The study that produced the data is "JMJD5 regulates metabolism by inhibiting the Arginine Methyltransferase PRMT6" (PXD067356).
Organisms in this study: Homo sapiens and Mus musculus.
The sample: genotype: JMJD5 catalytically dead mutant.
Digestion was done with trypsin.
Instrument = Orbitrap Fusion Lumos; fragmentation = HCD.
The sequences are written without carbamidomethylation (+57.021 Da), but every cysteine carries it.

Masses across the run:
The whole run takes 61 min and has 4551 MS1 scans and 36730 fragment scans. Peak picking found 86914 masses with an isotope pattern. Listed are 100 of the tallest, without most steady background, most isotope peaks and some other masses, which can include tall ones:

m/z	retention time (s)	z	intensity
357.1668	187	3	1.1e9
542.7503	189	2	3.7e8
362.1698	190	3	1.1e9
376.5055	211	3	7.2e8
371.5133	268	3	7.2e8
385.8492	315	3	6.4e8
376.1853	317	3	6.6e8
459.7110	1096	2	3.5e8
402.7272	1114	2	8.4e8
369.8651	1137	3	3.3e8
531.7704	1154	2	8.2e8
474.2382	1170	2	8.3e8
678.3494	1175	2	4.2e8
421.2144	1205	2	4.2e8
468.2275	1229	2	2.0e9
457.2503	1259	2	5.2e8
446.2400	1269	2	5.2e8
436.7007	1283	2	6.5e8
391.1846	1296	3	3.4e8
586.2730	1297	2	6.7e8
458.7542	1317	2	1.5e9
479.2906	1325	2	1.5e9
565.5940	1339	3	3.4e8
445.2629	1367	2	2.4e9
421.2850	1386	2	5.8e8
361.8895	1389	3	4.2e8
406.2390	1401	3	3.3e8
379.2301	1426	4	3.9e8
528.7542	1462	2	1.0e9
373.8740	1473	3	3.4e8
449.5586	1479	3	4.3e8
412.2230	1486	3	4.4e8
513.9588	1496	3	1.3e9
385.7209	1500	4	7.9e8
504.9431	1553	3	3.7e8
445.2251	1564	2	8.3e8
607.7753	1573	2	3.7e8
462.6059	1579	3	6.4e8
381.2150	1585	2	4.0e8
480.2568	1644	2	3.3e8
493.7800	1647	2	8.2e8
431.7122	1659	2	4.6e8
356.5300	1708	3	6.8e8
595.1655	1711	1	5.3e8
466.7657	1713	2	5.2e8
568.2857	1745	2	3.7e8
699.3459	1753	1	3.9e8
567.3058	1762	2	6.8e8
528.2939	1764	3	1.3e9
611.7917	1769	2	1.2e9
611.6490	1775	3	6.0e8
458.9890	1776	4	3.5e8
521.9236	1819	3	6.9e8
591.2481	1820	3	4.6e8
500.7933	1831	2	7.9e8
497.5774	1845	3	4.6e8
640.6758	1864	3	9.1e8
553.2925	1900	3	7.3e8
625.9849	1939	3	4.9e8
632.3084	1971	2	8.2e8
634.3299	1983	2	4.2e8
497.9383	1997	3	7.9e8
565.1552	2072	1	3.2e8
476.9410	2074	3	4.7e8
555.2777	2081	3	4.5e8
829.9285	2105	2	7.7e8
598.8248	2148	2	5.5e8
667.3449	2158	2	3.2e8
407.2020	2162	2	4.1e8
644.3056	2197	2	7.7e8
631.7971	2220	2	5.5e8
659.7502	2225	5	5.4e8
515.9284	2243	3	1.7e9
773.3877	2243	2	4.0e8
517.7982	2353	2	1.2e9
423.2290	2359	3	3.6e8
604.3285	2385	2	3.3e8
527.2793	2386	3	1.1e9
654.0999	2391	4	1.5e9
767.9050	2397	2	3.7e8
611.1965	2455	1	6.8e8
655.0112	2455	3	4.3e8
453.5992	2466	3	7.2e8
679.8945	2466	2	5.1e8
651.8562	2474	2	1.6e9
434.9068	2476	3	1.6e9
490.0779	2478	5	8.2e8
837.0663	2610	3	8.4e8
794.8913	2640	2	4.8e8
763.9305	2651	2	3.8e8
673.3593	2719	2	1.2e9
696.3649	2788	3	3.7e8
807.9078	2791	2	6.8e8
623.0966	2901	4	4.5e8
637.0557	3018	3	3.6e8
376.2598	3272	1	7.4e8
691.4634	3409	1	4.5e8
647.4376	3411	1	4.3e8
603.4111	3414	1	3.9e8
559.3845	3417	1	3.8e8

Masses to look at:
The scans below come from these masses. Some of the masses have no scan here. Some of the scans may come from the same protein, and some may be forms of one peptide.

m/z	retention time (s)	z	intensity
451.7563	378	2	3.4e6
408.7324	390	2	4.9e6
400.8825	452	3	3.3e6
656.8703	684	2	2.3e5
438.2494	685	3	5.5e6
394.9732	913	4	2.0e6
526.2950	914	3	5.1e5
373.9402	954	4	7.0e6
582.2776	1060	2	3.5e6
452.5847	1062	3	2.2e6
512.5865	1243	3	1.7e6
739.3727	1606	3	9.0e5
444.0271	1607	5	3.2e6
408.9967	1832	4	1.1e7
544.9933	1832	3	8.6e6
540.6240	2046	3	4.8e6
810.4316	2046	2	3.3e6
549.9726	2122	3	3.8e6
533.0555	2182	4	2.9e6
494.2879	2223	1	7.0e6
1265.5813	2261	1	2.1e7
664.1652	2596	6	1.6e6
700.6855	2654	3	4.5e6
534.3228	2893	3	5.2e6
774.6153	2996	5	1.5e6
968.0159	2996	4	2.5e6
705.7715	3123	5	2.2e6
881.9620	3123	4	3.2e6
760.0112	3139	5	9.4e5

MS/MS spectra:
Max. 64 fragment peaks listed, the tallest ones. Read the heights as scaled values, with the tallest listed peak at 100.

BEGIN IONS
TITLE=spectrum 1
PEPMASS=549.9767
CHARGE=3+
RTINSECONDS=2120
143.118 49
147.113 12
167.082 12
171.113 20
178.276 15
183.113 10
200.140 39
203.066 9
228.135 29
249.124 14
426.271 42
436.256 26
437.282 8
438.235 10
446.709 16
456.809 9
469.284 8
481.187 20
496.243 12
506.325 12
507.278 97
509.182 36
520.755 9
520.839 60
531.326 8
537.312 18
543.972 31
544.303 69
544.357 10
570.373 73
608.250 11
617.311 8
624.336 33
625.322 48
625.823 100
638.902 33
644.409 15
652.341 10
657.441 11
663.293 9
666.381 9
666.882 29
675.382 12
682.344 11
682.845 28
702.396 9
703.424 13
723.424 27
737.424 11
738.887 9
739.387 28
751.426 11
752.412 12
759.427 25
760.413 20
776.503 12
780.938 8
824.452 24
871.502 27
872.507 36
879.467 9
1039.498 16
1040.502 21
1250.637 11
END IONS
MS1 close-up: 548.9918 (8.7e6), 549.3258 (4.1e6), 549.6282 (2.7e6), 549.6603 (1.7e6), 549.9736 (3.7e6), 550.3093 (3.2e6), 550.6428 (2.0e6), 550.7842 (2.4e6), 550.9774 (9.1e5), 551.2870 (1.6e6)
Fragment assignments: 147.113 (y1+), 544.357 (y4+), 657.441 (y5+), 456.809 (y7++), 520.839 (y8++), 570.373 (y9++), 638.902 (y10++), 426.271 (y10+++), 703.424 (y11++), 469.284 (y11+++), 509.182 (b4+), 608.250 (b5+), 446.709 (b7++), 496.243 (b8++), 200.140 (y3-NH3++), 481.187 (a4+), 543.972 (precursor-H2O+++), 544.303 (precursor-NH3+++)
Putative peptide: [Gln->pyro-Glu]-QMEHVQRVLQRLK
Confidence: confident, 99%
From: THO complex subunit 2 (THOC2, Q8NI27)
Further peaks fit a co-eluting peptide: AVLNPLCQVDYRAK [z=3] - 171.113 (b2+), 537.312 (y4+), 652.341 (y5+), 879.467 (y7+), 1039.498 (y8+)

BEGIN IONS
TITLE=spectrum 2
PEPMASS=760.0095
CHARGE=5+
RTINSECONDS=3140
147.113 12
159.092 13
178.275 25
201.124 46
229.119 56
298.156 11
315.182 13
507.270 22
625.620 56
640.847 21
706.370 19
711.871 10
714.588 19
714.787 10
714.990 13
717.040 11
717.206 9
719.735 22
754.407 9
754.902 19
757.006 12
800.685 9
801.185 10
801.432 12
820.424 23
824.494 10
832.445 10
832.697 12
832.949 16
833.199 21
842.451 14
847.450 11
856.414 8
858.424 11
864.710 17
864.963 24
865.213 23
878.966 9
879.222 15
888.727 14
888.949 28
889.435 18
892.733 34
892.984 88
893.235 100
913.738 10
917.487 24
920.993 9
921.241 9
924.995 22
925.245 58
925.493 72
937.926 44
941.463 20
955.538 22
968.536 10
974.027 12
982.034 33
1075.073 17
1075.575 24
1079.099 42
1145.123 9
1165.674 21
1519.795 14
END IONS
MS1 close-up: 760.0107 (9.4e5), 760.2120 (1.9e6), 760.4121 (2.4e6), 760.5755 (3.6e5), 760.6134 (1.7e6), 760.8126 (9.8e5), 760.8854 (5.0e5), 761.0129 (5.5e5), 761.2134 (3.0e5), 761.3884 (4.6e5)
Fragment assignments: 147.113 (y1+), 711.871 (y12++), 1519.795 (y13+), 507.270 (y13+++), 917.487 (y15++), 974.027 (y16++), 1079.099 (y18++), 719.735 (y18+++), 801.432 (y20+++), 229.119 (b2+), 754.902 (b13++), 820.424 (b14++), 925.493 (b16++), 982.034 (b17++), 1075.073 (b18++), 201.124 (a2+), 159.092 (immonium W), 1075.575 (b18++ isotope)
Putative peptide: VELQQGLRAVYHNMPLIWKPGYLDRALQVMEK
Confidence: fairly confident, 90%
From: Small ribosomal subunit protein mS27 (MRPS27, Q92552)

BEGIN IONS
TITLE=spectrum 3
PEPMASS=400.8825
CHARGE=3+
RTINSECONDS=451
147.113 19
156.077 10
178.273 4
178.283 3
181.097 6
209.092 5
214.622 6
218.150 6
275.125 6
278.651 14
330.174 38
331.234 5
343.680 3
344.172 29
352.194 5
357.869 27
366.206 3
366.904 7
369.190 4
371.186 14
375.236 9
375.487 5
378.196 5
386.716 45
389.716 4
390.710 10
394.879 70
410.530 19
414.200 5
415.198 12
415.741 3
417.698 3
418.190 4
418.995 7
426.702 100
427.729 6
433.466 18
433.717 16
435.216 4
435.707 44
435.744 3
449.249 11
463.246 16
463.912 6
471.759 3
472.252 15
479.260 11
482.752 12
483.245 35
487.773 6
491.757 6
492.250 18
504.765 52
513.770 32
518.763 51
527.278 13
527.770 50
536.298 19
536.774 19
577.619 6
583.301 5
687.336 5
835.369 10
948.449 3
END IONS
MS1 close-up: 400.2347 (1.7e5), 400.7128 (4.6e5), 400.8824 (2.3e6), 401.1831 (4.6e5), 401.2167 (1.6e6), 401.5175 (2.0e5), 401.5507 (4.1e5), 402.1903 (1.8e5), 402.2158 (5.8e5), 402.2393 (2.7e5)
Fragment assignments: 147.113 (y1+), 218.150 (y2+), 331.234 (y3+), 366.206 (y6++), 487.773 (y8++), 536.298 (y9++), 357.869 (y9+++), 378.196 (b6++), 435.707 (b7++), 492.250 (b8++), 527.770 (b9++), 435.744 (y7-NH3++), 479.260 (y8-NH3++), 209.092 (b2-H2O+), 369.190 (b6-H2O++), 426.702 (b7-H2O++), 483.245 (b8-H2O++), 518.763 (b9-H2O++), 394.879 (precursor-H2O+++)
Putative peptide: EPSRERDIAK
Confidence: confident, 99%
From: THO complex subunit 2 (THOC2, Q8NI27)

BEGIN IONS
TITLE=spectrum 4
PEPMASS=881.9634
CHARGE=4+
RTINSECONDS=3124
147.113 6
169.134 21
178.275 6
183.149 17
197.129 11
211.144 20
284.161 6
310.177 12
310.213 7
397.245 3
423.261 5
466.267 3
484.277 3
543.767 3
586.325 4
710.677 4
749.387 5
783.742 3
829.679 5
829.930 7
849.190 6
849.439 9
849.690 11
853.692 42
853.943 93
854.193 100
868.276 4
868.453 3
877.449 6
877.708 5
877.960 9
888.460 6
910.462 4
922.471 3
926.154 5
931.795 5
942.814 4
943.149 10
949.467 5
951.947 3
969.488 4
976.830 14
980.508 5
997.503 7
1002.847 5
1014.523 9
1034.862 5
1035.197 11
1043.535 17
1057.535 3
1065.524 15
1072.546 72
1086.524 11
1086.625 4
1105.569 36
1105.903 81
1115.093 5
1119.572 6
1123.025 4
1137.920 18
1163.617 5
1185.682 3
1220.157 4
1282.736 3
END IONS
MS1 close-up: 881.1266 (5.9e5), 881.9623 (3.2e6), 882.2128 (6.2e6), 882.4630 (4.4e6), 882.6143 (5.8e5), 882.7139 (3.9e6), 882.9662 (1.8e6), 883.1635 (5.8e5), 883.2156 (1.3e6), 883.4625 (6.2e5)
Fragment assignments: 147.113 (y1+), 310.177 (y2+), 423.261 (y3+), 586.325 (y4+), 749.387 (y5+), 949.467 (y7+), 1086.524 (y8+), 543.767 (y8++), 951.947 (y15++), 710.677 (y17+++), 1123.025 (y18++), 943.149 (y23+++), 976.830 (y24+++), 1014.523 (y25+++), 1043.535 (y26+++), 1105.569 (y28+++), 1137.920 (y29+++), 853.692 (y29++++), 211.144 (b2+), 310.213 (b3+), 397.245 (b4+), 484.277 (b5+), 1220.157 (b22++), 926.154 (b25+++), 980.508 (b26+++), 1034.862 (b27+++), 466.267 (b5-H2O+), 183.149 (a2+), 877.708 (precursor-NH3++++), 169.134 (PV-CO internal), 197.129 (PV internal), 284.161 (PVS internal), 853.943 (y29++++ isotope), 854.193 (y29++++ 2nd isotope), 877.960 (precursor-NH3++++ isotope), 1035.197 (b27+++ isotope), 1105.903 (y28+++ isotope)
Putative peptide: LPVSSLTISRLIDNISSREEIDHAEYYLYK
Confidence: confident, 99%
From: Small ribosomal subunit protein mS27 (MRPS27, Q92552)

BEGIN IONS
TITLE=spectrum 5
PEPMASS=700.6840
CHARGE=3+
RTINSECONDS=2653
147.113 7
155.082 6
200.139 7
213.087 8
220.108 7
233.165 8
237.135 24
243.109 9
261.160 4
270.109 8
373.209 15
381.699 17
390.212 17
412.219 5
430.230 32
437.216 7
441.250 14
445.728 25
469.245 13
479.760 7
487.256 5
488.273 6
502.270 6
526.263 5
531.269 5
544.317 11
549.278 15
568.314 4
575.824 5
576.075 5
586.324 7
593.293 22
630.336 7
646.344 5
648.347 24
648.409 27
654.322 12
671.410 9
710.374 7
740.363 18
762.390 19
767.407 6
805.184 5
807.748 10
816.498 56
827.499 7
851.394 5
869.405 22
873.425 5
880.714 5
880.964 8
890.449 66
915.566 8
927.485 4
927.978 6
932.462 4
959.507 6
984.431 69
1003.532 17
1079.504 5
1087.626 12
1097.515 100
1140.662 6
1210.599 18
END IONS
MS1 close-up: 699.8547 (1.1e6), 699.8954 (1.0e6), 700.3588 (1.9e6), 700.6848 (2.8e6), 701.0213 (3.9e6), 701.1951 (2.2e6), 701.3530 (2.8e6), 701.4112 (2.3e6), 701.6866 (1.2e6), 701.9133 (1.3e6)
Fragment assignments: 147.113 (y1+), 373.209 (y3+), 430.230 (y4+), 593.293 (y5+), 740.363 (y6+), 869.405 (y7+), 984.431 (y8+), 1097.515 (y9+), 1210.599 (y10+), 932.462 (y17++), 237.135 (b2+), 549.278 (b6+), 648.347 (b7+), 762.390 (b8+), 381.699 (b8++), 890.449 (b9+), 445.728 (b9++), 1003.532 (b10+), 502.270 (b10++), 412.219 (y4-H2O+), 851.394 (y7-H2O+), 1079.504 (y9-H2O+), 531.269 (b6-H2O+), 630.336 (b7-H2O+), 873.425 (b9-NH3+), 437.216 (b9-NH3++), 155.082 (PG internal), 243.109 (NQ internal), 526.263 (PGGTVN internal)
Putative peptide: VHPGGTVNQILDEFYGPEK
Confidence: confident, 99%
From: Intermembrane lipid transfer protein VPS13B (VPS13B, Q7Z7G8)
Further peaks fit a co-eluting peptide: EPFLVPAPPPPLK [z=2] - 487.256 (b4+), 586.324 (b5+), 648.409 (y6+), 816.498 (y8+), 915.566 (y9+)

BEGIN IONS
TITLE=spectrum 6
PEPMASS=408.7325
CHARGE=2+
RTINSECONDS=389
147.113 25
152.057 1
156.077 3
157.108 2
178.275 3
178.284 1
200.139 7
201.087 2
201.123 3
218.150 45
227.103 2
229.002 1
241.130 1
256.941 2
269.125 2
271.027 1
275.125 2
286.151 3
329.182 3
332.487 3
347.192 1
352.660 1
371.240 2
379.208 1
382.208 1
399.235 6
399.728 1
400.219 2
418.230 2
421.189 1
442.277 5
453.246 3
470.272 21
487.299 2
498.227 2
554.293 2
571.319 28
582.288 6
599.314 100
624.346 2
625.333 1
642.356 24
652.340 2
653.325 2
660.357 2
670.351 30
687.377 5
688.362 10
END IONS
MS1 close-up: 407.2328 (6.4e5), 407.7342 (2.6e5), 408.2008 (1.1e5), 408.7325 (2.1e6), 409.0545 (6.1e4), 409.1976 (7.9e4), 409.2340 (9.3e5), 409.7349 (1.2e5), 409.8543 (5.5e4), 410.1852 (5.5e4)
Fragment assignments: 147.113 (y1+), 218.150 (y2+), 347.192 (y3+), 418.230 (y4+), 660.357 (y6+), 286.151 (b2+), 399.235 (b3+), 470.272 (b4+), 599.314 (b5+), 670.351 (b6+), 200.139 (y2-H2O+), 201.123 (y2-NH3+), 329.182 (y3-H2O+), 269.125 (b2-NH3+), 382.208 (b3-NH3+), 453.246 (b4-NH3+), 582.288 (b5-NH3+), 652.340 (b6-H2O+), 653.325 (b6-NH3+), 371.240 (a3+), 442.277 (a4+), 571.319 (a5+), 642.356 (a6+), 399.728 (precursor-H2O++), 400.219 (precursor-NH3++), 201.087 (AE internal)
Putative peptide: REIAEAK
Confidence: confident, 99%
From: THO complex subunit 2 (THOC2, Q8NI27)

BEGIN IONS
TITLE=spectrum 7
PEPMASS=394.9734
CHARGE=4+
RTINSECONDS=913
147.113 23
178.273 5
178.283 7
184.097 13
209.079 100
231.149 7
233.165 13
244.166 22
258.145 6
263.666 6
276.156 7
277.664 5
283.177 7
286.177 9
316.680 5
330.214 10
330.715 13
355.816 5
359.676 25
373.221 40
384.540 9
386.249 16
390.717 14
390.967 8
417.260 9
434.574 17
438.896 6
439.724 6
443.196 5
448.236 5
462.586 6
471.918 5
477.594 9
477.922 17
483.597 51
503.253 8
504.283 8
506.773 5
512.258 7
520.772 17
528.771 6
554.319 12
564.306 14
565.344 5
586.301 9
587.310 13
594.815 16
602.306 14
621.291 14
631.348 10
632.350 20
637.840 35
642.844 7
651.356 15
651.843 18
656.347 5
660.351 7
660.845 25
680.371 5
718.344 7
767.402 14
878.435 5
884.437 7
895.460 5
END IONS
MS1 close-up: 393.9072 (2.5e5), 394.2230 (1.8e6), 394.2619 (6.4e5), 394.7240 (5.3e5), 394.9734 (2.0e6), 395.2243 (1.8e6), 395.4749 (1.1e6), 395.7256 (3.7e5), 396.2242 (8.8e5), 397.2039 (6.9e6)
Fragment assignments: 147.113 (y1+), 565.344 (y4+), 283.177 (y4++), 680.371 (y5+), 767.402 (y6+), 895.460 (y7+), 448.236 (y7++), 594.815 (y9++), 651.356 (y10++), 434.574 (y10+++), 483.597 (y11+++), 506.773 (b8++), 477.594 (b11+++), 878.435 (y7-NH3+), 439.724 (y7-NH3++), 586.301 (y9-NH3++), 642.844 (y10-NH3++), 390.717 (precursor-NH3++++), 417.260 (FIR internal), 554.319 (FIRH internal), 390.967 (precursor-NH3++++ isotope)
Putative peptide: KFIRHQSDRYVK
Confidence: confident, 99%
From: Large ribosomal subunit protein eL32 (RPL32, P62910) (or a close relative)

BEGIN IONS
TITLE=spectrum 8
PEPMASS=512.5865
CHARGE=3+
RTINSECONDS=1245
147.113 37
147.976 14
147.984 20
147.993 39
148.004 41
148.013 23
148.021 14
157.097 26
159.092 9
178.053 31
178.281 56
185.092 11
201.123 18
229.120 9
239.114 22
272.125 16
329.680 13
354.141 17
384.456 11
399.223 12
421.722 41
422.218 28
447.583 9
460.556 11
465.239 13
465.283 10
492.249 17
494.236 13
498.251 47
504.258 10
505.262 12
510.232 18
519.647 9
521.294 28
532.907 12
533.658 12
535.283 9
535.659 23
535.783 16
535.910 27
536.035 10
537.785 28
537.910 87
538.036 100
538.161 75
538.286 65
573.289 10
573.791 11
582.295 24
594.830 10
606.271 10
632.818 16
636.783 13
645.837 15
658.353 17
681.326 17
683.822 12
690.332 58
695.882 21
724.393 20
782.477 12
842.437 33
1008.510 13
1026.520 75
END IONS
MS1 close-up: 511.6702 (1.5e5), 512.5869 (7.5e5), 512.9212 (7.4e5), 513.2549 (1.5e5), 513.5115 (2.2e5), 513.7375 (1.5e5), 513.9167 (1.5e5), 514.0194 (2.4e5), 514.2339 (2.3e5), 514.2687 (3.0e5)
Fragment assignments: 147.113 (y1+), 521.294 (y5+), 658.353 (y6+), 329.680 (y6++), 842.437 (y8+), 421.722 (y8++), 465.239 (y9++), 1026.520 (y10+), 582.295 (y11++), 632.818 (y12++), 422.218 (y12+++), 690.332 (y13++), 460.556 (y13+++), 157.097 (b1+), 272.125 (b2+), 510.232 (b4+), 1008.510 (y10-H2O+), 573.289 (y11-H2O++), 681.326 (y13-H2O++), 636.783 (b12-H2O++), 354.141 (DTH internal), 573.791 (y11-H2O++ isotope)
Putative peptide: [Carbamyl]-IDTHPSPSHSSTVK
Confidence: fairly confident, 90%
From: THO complex subunit 2 (THOC2, Q8NI27)

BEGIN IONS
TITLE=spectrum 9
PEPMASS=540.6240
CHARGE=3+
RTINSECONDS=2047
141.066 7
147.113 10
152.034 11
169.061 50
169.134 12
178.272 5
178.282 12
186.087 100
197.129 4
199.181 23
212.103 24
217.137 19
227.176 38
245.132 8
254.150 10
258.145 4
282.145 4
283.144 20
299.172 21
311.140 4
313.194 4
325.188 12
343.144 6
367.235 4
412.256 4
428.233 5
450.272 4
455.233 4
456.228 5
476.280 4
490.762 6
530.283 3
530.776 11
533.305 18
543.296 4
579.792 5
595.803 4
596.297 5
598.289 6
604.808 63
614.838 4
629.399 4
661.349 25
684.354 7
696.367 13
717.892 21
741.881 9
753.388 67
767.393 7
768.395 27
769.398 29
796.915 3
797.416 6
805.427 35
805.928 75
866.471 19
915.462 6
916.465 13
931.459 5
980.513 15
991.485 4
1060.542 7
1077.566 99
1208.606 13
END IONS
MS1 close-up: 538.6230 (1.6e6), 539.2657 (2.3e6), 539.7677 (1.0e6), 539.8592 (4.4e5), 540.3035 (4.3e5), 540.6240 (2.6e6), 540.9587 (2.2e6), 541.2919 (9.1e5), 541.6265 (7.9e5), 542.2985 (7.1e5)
Fragment assignments: 147.113 (y1+), 476.280 (y4+), 533.305 (y5+), 696.367 (y6+), 753.388 (y7+), 866.471 (y8+), 980.513 (y9+), 490.762 (y9++), 1077.566 (y10+), 1208.606 (y11+), 604.808 (y11++), 661.349 (y12++), 717.892 (y13++), 186.087 (b2+), 299.172 (b3+), 412.256 (b4+), 543.296 (b5+), 1060.542 (y10-NH3+), 530.283 (y10-H2O++), 530.776 (y10-NH3++), 595.803 (y11-H2O++), 596.297 (y11-NH3++), 169.061 (b2-NH3+), 282.145 (b3-NH3+), 199.181 (IL-CO internal), 212.103 (PN internal), 217.137 (LM-CO internal), 227.176 (IL internal), 245.132 (LM internal), 325.188 (PNI internal), 343.144 (MPN internal), 456.228 (LMPN internal)
Putative peptide: GQILMPNIGYGSNKK
Confidence: confident, 99%
From: Large ribosomal subunit protein eL32 (RPL32, P62910)

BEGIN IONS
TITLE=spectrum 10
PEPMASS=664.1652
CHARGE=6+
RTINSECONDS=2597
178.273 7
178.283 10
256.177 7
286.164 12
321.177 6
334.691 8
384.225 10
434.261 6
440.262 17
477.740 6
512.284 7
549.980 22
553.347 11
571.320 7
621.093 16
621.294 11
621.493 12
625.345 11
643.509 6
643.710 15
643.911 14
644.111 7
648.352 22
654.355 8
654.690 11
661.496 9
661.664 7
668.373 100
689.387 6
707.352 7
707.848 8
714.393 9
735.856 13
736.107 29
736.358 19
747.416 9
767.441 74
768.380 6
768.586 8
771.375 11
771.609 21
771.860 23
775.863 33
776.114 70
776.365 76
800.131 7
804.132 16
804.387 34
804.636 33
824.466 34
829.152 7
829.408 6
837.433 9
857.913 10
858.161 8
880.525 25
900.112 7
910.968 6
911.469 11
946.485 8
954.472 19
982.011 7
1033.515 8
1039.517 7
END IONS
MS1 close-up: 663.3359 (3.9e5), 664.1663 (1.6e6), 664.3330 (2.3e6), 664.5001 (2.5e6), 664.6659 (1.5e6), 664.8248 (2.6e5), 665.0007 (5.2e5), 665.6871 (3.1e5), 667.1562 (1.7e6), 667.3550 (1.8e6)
Fragment assignments: 321.177 (y3+), 434.261 (y4+), 571.320 (y5+), 286.164 (y5++), 707.352 (y12++), 837.433 (y14++), 910.968 (y15++), 946.485 (y16++), 982.011 (y17++), 1039.517 (y18++), 256.177 (b2+), 440.262 (b4+), 553.347 (b5+), 668.373 (b6+), 334.691 (b6++), 767.441 (b7+), 384.225 (b7++), 880.525 (b8+), 707.848 (y12++ isotope), 911.469 (y15++ isotope)
Putative peptide: RVPSIDVLCNEFHTPHDAAFFLSRPMYAHHISSK
Confidence: fairly confident, 90%
From: THO complex subunit 2 (THOC2, Q8NI27)

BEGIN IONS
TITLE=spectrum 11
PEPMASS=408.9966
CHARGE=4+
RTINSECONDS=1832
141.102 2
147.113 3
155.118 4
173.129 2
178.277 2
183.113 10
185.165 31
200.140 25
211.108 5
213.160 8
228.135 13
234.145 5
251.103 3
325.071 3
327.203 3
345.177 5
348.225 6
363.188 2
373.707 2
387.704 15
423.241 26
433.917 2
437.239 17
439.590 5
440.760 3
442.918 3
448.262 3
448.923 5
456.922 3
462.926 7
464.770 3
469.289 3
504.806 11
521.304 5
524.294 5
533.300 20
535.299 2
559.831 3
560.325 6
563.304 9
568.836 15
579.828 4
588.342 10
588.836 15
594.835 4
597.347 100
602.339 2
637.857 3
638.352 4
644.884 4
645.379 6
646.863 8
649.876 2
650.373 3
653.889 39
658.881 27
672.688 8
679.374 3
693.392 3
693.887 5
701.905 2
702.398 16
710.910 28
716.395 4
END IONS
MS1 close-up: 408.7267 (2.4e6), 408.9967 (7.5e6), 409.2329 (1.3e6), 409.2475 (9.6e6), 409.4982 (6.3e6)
Fragment assignments: 147.113 (y1+), 348.225 (y5++), 469.289 (y7++), 504.806 (y8++), 568.836 (y9++), 597.347 (y10++), 653.889 (y11++), 710.910 (y12++), 213.160 (b2+), 327.203 (b3+), 559.831 (y9-H2O++), 560.325 (y9-NH3++), 588.342 (y10-H2O++), 588.836 (y10-NH3++), 644.884 (y11-H2O++), 645.379 (y11-NH3++), 701.905 (y12-H2O++), 702.398 (y12-NH3++), 679.374 (b7-NH3+), 185.165 (a2+), 200.140 (LN-CO internal), 228.135 (LN internal)
Putative peptide: VLNLGQALERRVHK
Confidence: confident, 99%
From: THO complex subunit 2 (THOC2, Q8NI27)

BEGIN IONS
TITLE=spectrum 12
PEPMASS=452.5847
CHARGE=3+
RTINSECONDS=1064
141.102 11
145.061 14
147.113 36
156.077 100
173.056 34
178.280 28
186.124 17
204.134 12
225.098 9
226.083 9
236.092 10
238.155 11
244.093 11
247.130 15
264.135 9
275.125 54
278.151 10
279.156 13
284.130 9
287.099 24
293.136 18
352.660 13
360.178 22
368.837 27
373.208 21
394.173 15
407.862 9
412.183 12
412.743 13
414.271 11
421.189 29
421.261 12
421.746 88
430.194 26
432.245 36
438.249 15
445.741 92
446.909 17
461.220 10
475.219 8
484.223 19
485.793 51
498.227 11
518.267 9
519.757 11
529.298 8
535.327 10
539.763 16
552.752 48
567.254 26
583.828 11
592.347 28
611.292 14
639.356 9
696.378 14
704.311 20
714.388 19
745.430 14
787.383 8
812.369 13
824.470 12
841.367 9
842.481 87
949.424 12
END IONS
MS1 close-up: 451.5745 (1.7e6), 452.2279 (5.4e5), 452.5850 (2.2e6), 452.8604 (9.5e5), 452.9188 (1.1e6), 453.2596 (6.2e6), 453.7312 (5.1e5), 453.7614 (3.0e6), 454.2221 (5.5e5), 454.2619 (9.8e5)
Fragment assignments: 147.113 (y1+), 204.134 (y2+), 745.430 (y7+), 842.481 (y8+), 421.746 (y8++), 485.793 (y9++), 535.327 (y10++), 592.347 (y11++), 173.056 (b1+), 287.099 (b2+), 186.124 (y2-H2O+), 824.470 (y8-H2O+), 412.743 (y8-H2O++), 145.061 (a1+), 446.909 (precursor-NH3+++), 639.356 (PSGRQI internal)
Putative peptide: [Carbamyl]-ENVKPSGRQIGK
Confidence: fairly confident, 90%
From: THO complex subunit 2 (THOC2, Q8NI27)

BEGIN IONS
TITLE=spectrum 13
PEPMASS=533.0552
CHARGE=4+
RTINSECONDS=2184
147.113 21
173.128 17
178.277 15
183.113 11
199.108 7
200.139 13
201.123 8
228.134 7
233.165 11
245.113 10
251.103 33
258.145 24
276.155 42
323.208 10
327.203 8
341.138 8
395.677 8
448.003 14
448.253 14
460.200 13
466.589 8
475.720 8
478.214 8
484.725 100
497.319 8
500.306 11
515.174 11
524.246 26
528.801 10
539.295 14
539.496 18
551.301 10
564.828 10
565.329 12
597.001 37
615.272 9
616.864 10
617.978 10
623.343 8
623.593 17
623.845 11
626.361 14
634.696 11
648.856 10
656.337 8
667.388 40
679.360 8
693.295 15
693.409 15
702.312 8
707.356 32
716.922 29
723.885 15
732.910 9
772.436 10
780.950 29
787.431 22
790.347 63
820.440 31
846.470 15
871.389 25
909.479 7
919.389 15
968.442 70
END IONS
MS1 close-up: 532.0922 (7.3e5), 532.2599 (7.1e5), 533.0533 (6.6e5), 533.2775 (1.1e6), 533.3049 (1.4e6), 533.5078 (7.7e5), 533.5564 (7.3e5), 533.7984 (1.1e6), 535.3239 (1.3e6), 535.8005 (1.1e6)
Fragment assignments: 147.113 (y1+), 323.208 (y9+++), 616.864 (y11++), 667.388 (y12++), 716.922 (y13++), 780.950 (y14++), 846.470 (y15++), 597.001 (y16+++), 448.003 (y16++++), 634.696 (y17+++), 228.134 (b2+), 787.431 (b14++), 772.436 (y14-NH3++), 551.301 (b5-H2O+), 679.360 (b6-H2O+), 200.139 (a2+), 528.801 (precursor-NH3++++), 327.203 (LVN internal), 448.253 (y16++++ isotope)
Putative peptide: QVLPMQVTQHARALVNPVK
Confidence: confident, 99%
From: Intermembrane lipid transfer protein VPS13B (VPS13B, Q7Z7G8)

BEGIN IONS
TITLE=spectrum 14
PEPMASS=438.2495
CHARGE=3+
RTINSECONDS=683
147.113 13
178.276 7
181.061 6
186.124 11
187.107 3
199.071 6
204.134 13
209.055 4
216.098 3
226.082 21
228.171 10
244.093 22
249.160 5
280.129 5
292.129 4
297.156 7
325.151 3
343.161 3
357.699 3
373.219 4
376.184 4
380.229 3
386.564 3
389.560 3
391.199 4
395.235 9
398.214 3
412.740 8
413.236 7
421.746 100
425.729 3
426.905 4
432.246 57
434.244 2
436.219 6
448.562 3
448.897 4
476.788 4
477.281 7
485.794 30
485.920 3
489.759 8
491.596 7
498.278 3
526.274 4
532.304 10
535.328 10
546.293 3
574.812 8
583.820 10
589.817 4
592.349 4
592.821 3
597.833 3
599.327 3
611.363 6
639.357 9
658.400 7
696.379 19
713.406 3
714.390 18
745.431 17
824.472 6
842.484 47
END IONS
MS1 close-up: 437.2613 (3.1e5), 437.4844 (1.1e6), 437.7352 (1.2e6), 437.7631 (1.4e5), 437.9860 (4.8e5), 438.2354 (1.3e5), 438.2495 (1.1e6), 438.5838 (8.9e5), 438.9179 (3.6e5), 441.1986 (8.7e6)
Compared with scan 12, this peptide measures about 43.01 Da lighter. The peaks in common include that scan's y1+, y2+, y7+, y8+, y8++, y9++, y10++ and y11++. Moved by the same mass: scan 12's b2+ to 244.093.
Fragment assignments: 147.113 (y1+), 204.134 (y2+), 658.400 (y6+), 745.431 (y7+), 373.219 (y7++), 842.484 (y8+), 421.746 (y8++), 485.794 (y9++), 535.328 (y10++), 592.349 (y11++), 395.235 (y11+++), 244.093 (b2+), 343.161 (b3+), 583.820 (b11++), 186.124 (y2-H2O+), 187.107 (y2-NH3+), 824.472 (y8-H2O+), 412.740 (y8-H2O++), 413.236 (y8-NH3++), 476.788 (y9-H2O++), 477.281 (y9-NH3++), 226.082 (b2-H2O+), 325.151 (b3-H2O+), 425.729 (b8-H2O++), 489.759 (b9-H2O++), 574.812 (b11-H2O++), 216.098 (a2+), 432.246 (precursor-H2O+++), 228.171 (VK internal), 398.214 (PSGR internal), 526.274 (PSGRQ internal), 639.357 (PSGRQI internal)
Putative peptide: ENVKPSGRQIGK
Confidence: confident, 99%
From: THO complex subunit 2 (THOC2, Q8NI27)

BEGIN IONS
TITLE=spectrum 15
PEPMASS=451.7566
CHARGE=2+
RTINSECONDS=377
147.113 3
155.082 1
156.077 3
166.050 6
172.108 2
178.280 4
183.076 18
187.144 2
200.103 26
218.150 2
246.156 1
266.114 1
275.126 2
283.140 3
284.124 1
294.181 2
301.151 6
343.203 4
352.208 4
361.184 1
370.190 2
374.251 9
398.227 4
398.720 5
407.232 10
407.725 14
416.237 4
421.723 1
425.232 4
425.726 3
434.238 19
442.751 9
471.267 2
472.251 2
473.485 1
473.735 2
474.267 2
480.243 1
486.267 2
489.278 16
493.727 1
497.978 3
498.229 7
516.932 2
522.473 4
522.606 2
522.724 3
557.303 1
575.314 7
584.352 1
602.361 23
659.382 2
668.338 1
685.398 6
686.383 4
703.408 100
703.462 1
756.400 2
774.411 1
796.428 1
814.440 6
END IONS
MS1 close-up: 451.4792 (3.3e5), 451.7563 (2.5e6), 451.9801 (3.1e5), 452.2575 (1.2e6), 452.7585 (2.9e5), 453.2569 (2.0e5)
Fragment assignments: 147.113 (y1+), 218.150 (y2+), 374.251 (y3+), 489.278 (y4+), 602.361 (y5+), 703.408 (y6+), 352.208 (y6++), 416.237 (y7++), 200.103 (b2+), 301.151 (b3+), 756.400 (b7+), 471.267 (y4-H2O+), 472.251 (y4-NH3+), 584.352 (y5-H2O+), 685.398 (y6-H2O+), 686.383 (y6-NH3+), 343.203 (y6-H2O++), 814.440 (y7-NH3+), 407.232 (y7-H2O++), 407.725 (y7-NH3++), 183.076 (b2-NH3+), 283.140 (b3-H2O+), 284.124 (b3-NH3+), 668.338 (b6-NH3+), 370.190 (b7-NH3++), 172.108 (a2+), 442.751 (precursor-H2O++), 486.267 (TIDR internal)
Putative peptide: AQTIDRAK
Confidence: confident, 99%
From: THO complex subunit 2 (THOC2, Q8NI27)

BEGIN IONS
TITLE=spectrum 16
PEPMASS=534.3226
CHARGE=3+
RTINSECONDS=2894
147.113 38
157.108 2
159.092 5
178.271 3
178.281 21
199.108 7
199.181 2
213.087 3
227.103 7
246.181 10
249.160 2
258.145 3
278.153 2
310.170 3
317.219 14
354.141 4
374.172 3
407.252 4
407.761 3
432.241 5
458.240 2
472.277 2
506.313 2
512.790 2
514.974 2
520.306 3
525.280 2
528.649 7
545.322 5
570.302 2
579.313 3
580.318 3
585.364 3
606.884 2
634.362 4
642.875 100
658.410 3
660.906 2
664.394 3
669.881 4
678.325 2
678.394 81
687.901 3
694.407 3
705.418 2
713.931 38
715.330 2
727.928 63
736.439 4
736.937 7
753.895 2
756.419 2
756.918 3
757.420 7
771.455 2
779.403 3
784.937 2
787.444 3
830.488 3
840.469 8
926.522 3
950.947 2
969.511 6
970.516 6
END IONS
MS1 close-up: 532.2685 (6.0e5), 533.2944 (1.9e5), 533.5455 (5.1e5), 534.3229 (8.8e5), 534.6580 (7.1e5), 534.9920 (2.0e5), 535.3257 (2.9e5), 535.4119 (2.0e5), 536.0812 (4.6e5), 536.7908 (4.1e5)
Fragment assignments: 147.113 (y1+), 246.181 (y2+), 317.219 (y3+), 407.761 (y7++), 545.322 (b4+), 658.410 (b5+), 787.444 (b6+), 472.277 (b7++), 585.364 (b9++), 642.875 (b10++), 678.394 (b11++), 727.928 (b12++), 713.931 (y12-H2O++), 926.522 (b7-NH3+), 520.306 (b8-NH3++), 634.362 (b10-NH3++), 669.881 (b11-NH3++), 528.649 (precursor-NH3+++)
Putative peptide: RQFLLERLLDAVK
Confidence: confident, 99%
From: Sorting nexin-29 (SNX29, Q8TEQ0)

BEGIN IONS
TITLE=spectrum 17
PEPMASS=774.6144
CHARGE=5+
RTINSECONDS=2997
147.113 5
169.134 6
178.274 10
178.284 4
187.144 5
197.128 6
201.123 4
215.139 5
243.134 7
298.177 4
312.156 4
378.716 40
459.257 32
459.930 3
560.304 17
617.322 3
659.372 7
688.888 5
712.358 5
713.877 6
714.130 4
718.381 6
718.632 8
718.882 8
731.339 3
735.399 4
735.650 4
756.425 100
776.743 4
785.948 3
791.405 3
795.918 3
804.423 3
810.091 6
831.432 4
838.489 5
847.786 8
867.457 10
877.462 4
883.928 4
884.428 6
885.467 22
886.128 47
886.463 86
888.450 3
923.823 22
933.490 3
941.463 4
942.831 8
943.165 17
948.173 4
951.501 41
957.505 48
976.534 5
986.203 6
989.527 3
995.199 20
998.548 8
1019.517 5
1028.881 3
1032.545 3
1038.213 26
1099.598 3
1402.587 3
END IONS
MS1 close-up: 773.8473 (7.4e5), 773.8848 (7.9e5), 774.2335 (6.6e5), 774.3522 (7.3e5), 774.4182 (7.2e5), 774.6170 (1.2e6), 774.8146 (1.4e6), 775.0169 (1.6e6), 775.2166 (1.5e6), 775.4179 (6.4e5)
Fragment assignments: 147.113 (y1+), 459.257 (y4+), 560.304 (y5+), 659.372 (y6+), 756.425 (y7+), 378.716 (y7++), 885.467 (y8+), 998.548 (y9+), 1099.598 (y10+), 791.405 (b7+), 1019.517 (b9+), 617.322 (b11++), 888.450 (b16++), 810.091 (b22+++), 847.786 (b23+++), 886.128 (b24+++), 923.823 (b25+++), 957.505 (b26+++), 995.199 (b27+++), 1038.213 (b28+++), 867.457 (y8-H2O+), 169.134 (PV-CO internal), 187.144 (LT-CO internal), 197.128 (PV internal), 201.123 (VT internal), 215.139 (LT internal), 243.134 (LE internal), 298.177 (PVT internal), 886.463 (b24+++ isotope)
Putative peptide: DRSGLYVIDLTRAEGENRPIATLDLTLEPVTPSQK selected as M+1
Confidence: fairly confident, 85%
From: SUMO-interacting motif-containing protein 1 (SIMC1, Q8NDZ2)

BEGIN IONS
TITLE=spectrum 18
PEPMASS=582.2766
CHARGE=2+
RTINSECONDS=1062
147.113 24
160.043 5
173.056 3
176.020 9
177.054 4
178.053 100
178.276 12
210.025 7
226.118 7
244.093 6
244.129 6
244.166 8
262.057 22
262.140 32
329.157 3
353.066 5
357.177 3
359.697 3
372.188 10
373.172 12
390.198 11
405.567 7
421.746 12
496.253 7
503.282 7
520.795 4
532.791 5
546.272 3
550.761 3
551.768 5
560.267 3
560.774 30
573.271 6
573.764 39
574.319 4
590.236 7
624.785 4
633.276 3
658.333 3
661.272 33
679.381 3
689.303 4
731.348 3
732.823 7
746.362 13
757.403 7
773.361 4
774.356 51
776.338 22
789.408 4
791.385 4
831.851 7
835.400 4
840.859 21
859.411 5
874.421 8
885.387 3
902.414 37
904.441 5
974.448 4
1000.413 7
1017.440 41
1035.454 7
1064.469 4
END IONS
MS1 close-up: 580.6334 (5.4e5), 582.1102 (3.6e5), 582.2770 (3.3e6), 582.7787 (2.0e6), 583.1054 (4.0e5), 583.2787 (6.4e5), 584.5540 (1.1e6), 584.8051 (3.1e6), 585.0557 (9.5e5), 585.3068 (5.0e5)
Fragment assignments: 147.113 (y1+), 262.140 (y2+), 390.198 (y3+), 503.282 (y4+), 574.319 (y5+), 835.400 (y7+), 496.253 (y8++), 173.056 (b1+), 329.157 (b2+), 590.236 (b4+), 661.272 (b5+), 774.356 (b6+), 902.414 (b7+), 1017.440 (b8+), 244.129 (y2-H2O+), 372.188 (y3-H2O+), 373.172 (y3-NH3+), 885.387 (b7-NH3+), 1000.413 (b8-NH3+), 633.276 (a5+), 746.362 (a6+), 874.421 (a7+), 573.271 (precursor-H2O++), 573.764 (precursor-NH3++), 244.093 (QD internal), 357.177 (LQD internal)
Putative peptide: [Carbamyl]-ERCTALQDK
Confidence: fairly confident, 85%
From: THO complex subunit 2 (THOC2, Q8NI27)

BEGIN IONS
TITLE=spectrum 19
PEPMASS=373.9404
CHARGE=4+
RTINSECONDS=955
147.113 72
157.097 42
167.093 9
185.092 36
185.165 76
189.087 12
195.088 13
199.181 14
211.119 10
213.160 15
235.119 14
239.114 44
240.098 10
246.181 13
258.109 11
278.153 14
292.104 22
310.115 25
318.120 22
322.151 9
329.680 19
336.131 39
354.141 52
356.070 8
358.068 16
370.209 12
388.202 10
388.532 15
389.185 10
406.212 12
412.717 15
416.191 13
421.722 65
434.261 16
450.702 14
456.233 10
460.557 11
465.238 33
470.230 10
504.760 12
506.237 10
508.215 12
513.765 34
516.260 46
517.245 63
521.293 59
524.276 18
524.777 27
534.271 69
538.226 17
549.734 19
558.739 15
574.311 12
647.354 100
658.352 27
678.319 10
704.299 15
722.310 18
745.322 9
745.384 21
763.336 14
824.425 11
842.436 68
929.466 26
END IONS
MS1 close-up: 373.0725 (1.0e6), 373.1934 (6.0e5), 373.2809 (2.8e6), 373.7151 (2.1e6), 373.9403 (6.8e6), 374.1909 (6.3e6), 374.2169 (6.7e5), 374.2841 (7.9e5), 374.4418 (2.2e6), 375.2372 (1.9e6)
Compared with scan 8, the neutral mass is about 43.01 Da lighter. Shared peaks include that scan's y1+, y5+, y6+, y6++, y8+, y8++, y9++ and y13+++.
Fragment assignments: 147.113 (y1+), 246.181 (y2+), 434.261 (y4+), 521.293 (y5+), 658.352 (y6+), 329.680 (y6++), 745.384 (y7+), 842.436 (y8+), 421.722 (y8++), 929.466 (y9+), 465.238 (y9++), 513.765 (y10++), 388.532 (y11+++), 460.557 (y13+++), 824.425 (y8-H2O+), 412.717 (y8-H2O++), 456.233 (y9-H2O++), 504.760 (y10-H2O++), 322.151 (HPS internal), 336.131 (DTH-H2O internal), 354.141 (DTH internal), 506.237 (PSPSH internal)
Putative peptide: IDTHPSPSHSSTVK
Confidence: confident, 99%
From: THO complex subunit 2 (THOC2, Q8NI27)

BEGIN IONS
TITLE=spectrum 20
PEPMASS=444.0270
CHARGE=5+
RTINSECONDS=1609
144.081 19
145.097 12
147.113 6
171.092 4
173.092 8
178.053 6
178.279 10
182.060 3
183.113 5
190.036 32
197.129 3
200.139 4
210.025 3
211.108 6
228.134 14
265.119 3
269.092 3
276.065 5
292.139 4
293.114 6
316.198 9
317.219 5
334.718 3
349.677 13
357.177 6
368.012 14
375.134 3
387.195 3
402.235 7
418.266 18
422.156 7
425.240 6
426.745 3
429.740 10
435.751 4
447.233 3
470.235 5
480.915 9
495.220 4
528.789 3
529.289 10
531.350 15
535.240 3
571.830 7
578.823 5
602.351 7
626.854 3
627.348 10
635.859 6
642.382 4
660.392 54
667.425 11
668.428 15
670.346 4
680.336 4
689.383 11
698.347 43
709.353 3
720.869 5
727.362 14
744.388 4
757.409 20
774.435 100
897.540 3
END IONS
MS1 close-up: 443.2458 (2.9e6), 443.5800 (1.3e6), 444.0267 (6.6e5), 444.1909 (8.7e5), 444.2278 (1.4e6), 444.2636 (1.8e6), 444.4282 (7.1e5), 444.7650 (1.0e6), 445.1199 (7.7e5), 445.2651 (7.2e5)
Fragment assignments: 147.113 (y1+), 316.198 (y5++), 670.346 (y12++), 447.233 (y12+++), 720.869 (y13++), 480.915 (y13+++), 293.114 (b2+), 422.156 (b3+), 535.240 (b4+), 173.092 (y3-NH3++), 265.119 (a2+)
Putative peptide: YEELQITAGRHGDDLRNTK
Confidence: fairly confident, 90%
From: Keratin, type II cytoskeletal 6B (KRT6B, P04259) (or a close relative), a common contaminant
Further peaks fit a co-eluting peptide: INELTGIK [z=2] - 228.134 (b2+), 317.219 (y3+), 357.177 (b3+), 418.266 (y4+), 531.350 (y5+), 660.392 (y6+), 774.435 (y7+)

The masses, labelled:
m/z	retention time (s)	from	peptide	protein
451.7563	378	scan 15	AQTIDRAK	THOC2
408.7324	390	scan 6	REIAEAK	THOC2
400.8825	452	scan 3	EPSRERDIAK	THOC2
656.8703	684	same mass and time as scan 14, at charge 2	ENVKPSGRQIGK	THOC2
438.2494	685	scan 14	ENVKPSGRQIGK	THOC2
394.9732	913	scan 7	KFIRHQSDRYVK	RPL32 (or a close relative)
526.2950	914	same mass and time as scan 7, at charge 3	KFIRHQSDRYVK	RPL32 (or a close relative)
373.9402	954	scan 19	IDTHPSPSHSSTVK	THOC2
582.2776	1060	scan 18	[Carbamyl]-ERCTALQDK	THOC2
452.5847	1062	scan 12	[Carbamyl]-ENVKPSGRQIGK	THOC2
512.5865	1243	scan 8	[Carbamyl]-IDTHPSPSHSSTVK	THOC2
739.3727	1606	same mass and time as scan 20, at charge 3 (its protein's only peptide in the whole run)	YEELQITAGRHGDDLRNTK	KRT6B (or a close relative), a contaminant (rests on one peptide)
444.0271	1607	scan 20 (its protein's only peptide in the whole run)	YEELQITAGRHGDDLRNTK	KRT6B (or a close relative), a contaminant (rests on one peptide)
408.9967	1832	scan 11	VLNLGQALERRVHK	THOC2
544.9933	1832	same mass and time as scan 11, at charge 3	VLNLGQALERRVHK	THOC2
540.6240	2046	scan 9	GQILMPNIGYGSNKK	RPL32
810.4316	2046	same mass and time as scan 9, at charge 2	GQILMPNIGYGSNKK	RPL32
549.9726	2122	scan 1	[Gln->pyro-Glu]-QMEHVQRVLQRLK	THOC2
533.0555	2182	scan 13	QVLPMQVTQHARALVNPVK	VPS13B
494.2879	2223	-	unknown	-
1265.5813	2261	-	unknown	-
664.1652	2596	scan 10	RVPSIDVLCNEFHTPHDAAFFLSRPMYAHHISSK	THOC2
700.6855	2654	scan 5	VHPGGTVNQILDEFYGPEK	VPS13B
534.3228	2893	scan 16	RQFLLERLLDAVK	SNX29
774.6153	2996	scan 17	DRSGLYVIDLTRAEGENRPIATLDLTLEPVTPSQK selected as M+1	SIMC1
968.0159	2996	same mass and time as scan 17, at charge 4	DRSGLYVIDLTRAEGENRPIATLDLTLEPVTPSQK selected as M+1	SIMC1
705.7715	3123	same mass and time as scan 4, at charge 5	LPVSSLTISRLIDNISSREEIDHAEYYLYK	MRPS27
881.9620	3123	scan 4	LPVSSLTISRLIDNISSREEIDHAEYYLYK	MRPS27
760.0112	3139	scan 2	VELQQGLRAVYHNMPLIWKPGYLDRALQVMEK	MRPS27

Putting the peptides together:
- Scans 1, 3, 6, 8, 10, 11, 12, 14, 15, 18 and 19: 9 peptides of THO complex subunit 2 (THOC2, Q8NI27). These scans cover residues 301-307, 543-550, 559-570, 796-829, 929-937, 945-957, 1137-1150, 1362-1371 and 1412-1425 of its 1593 residues.
- Scans 2 and 4: 2 peptides of Small ribosomal subunit protein mS27 (MRPS27, Q92552). These scans cover residues 65-94 and 234-265 of its 414 residues.
- Scans 5 and 13: 2 peptides of Intermembrane lipid transfer protein VPS13B (VPS13B, Q7Z7G8). These scans cover residues 2923-2941 and 3566-3584 of its 4022 residues.
- Scans 7 and 9: 2 peptides of Large ribosomal subunit protein eL32 (RPL32, P62910). These scans cover residues 19-30 and 51-65 of its 135 residues. 1 of the peptides could also come from a close relative.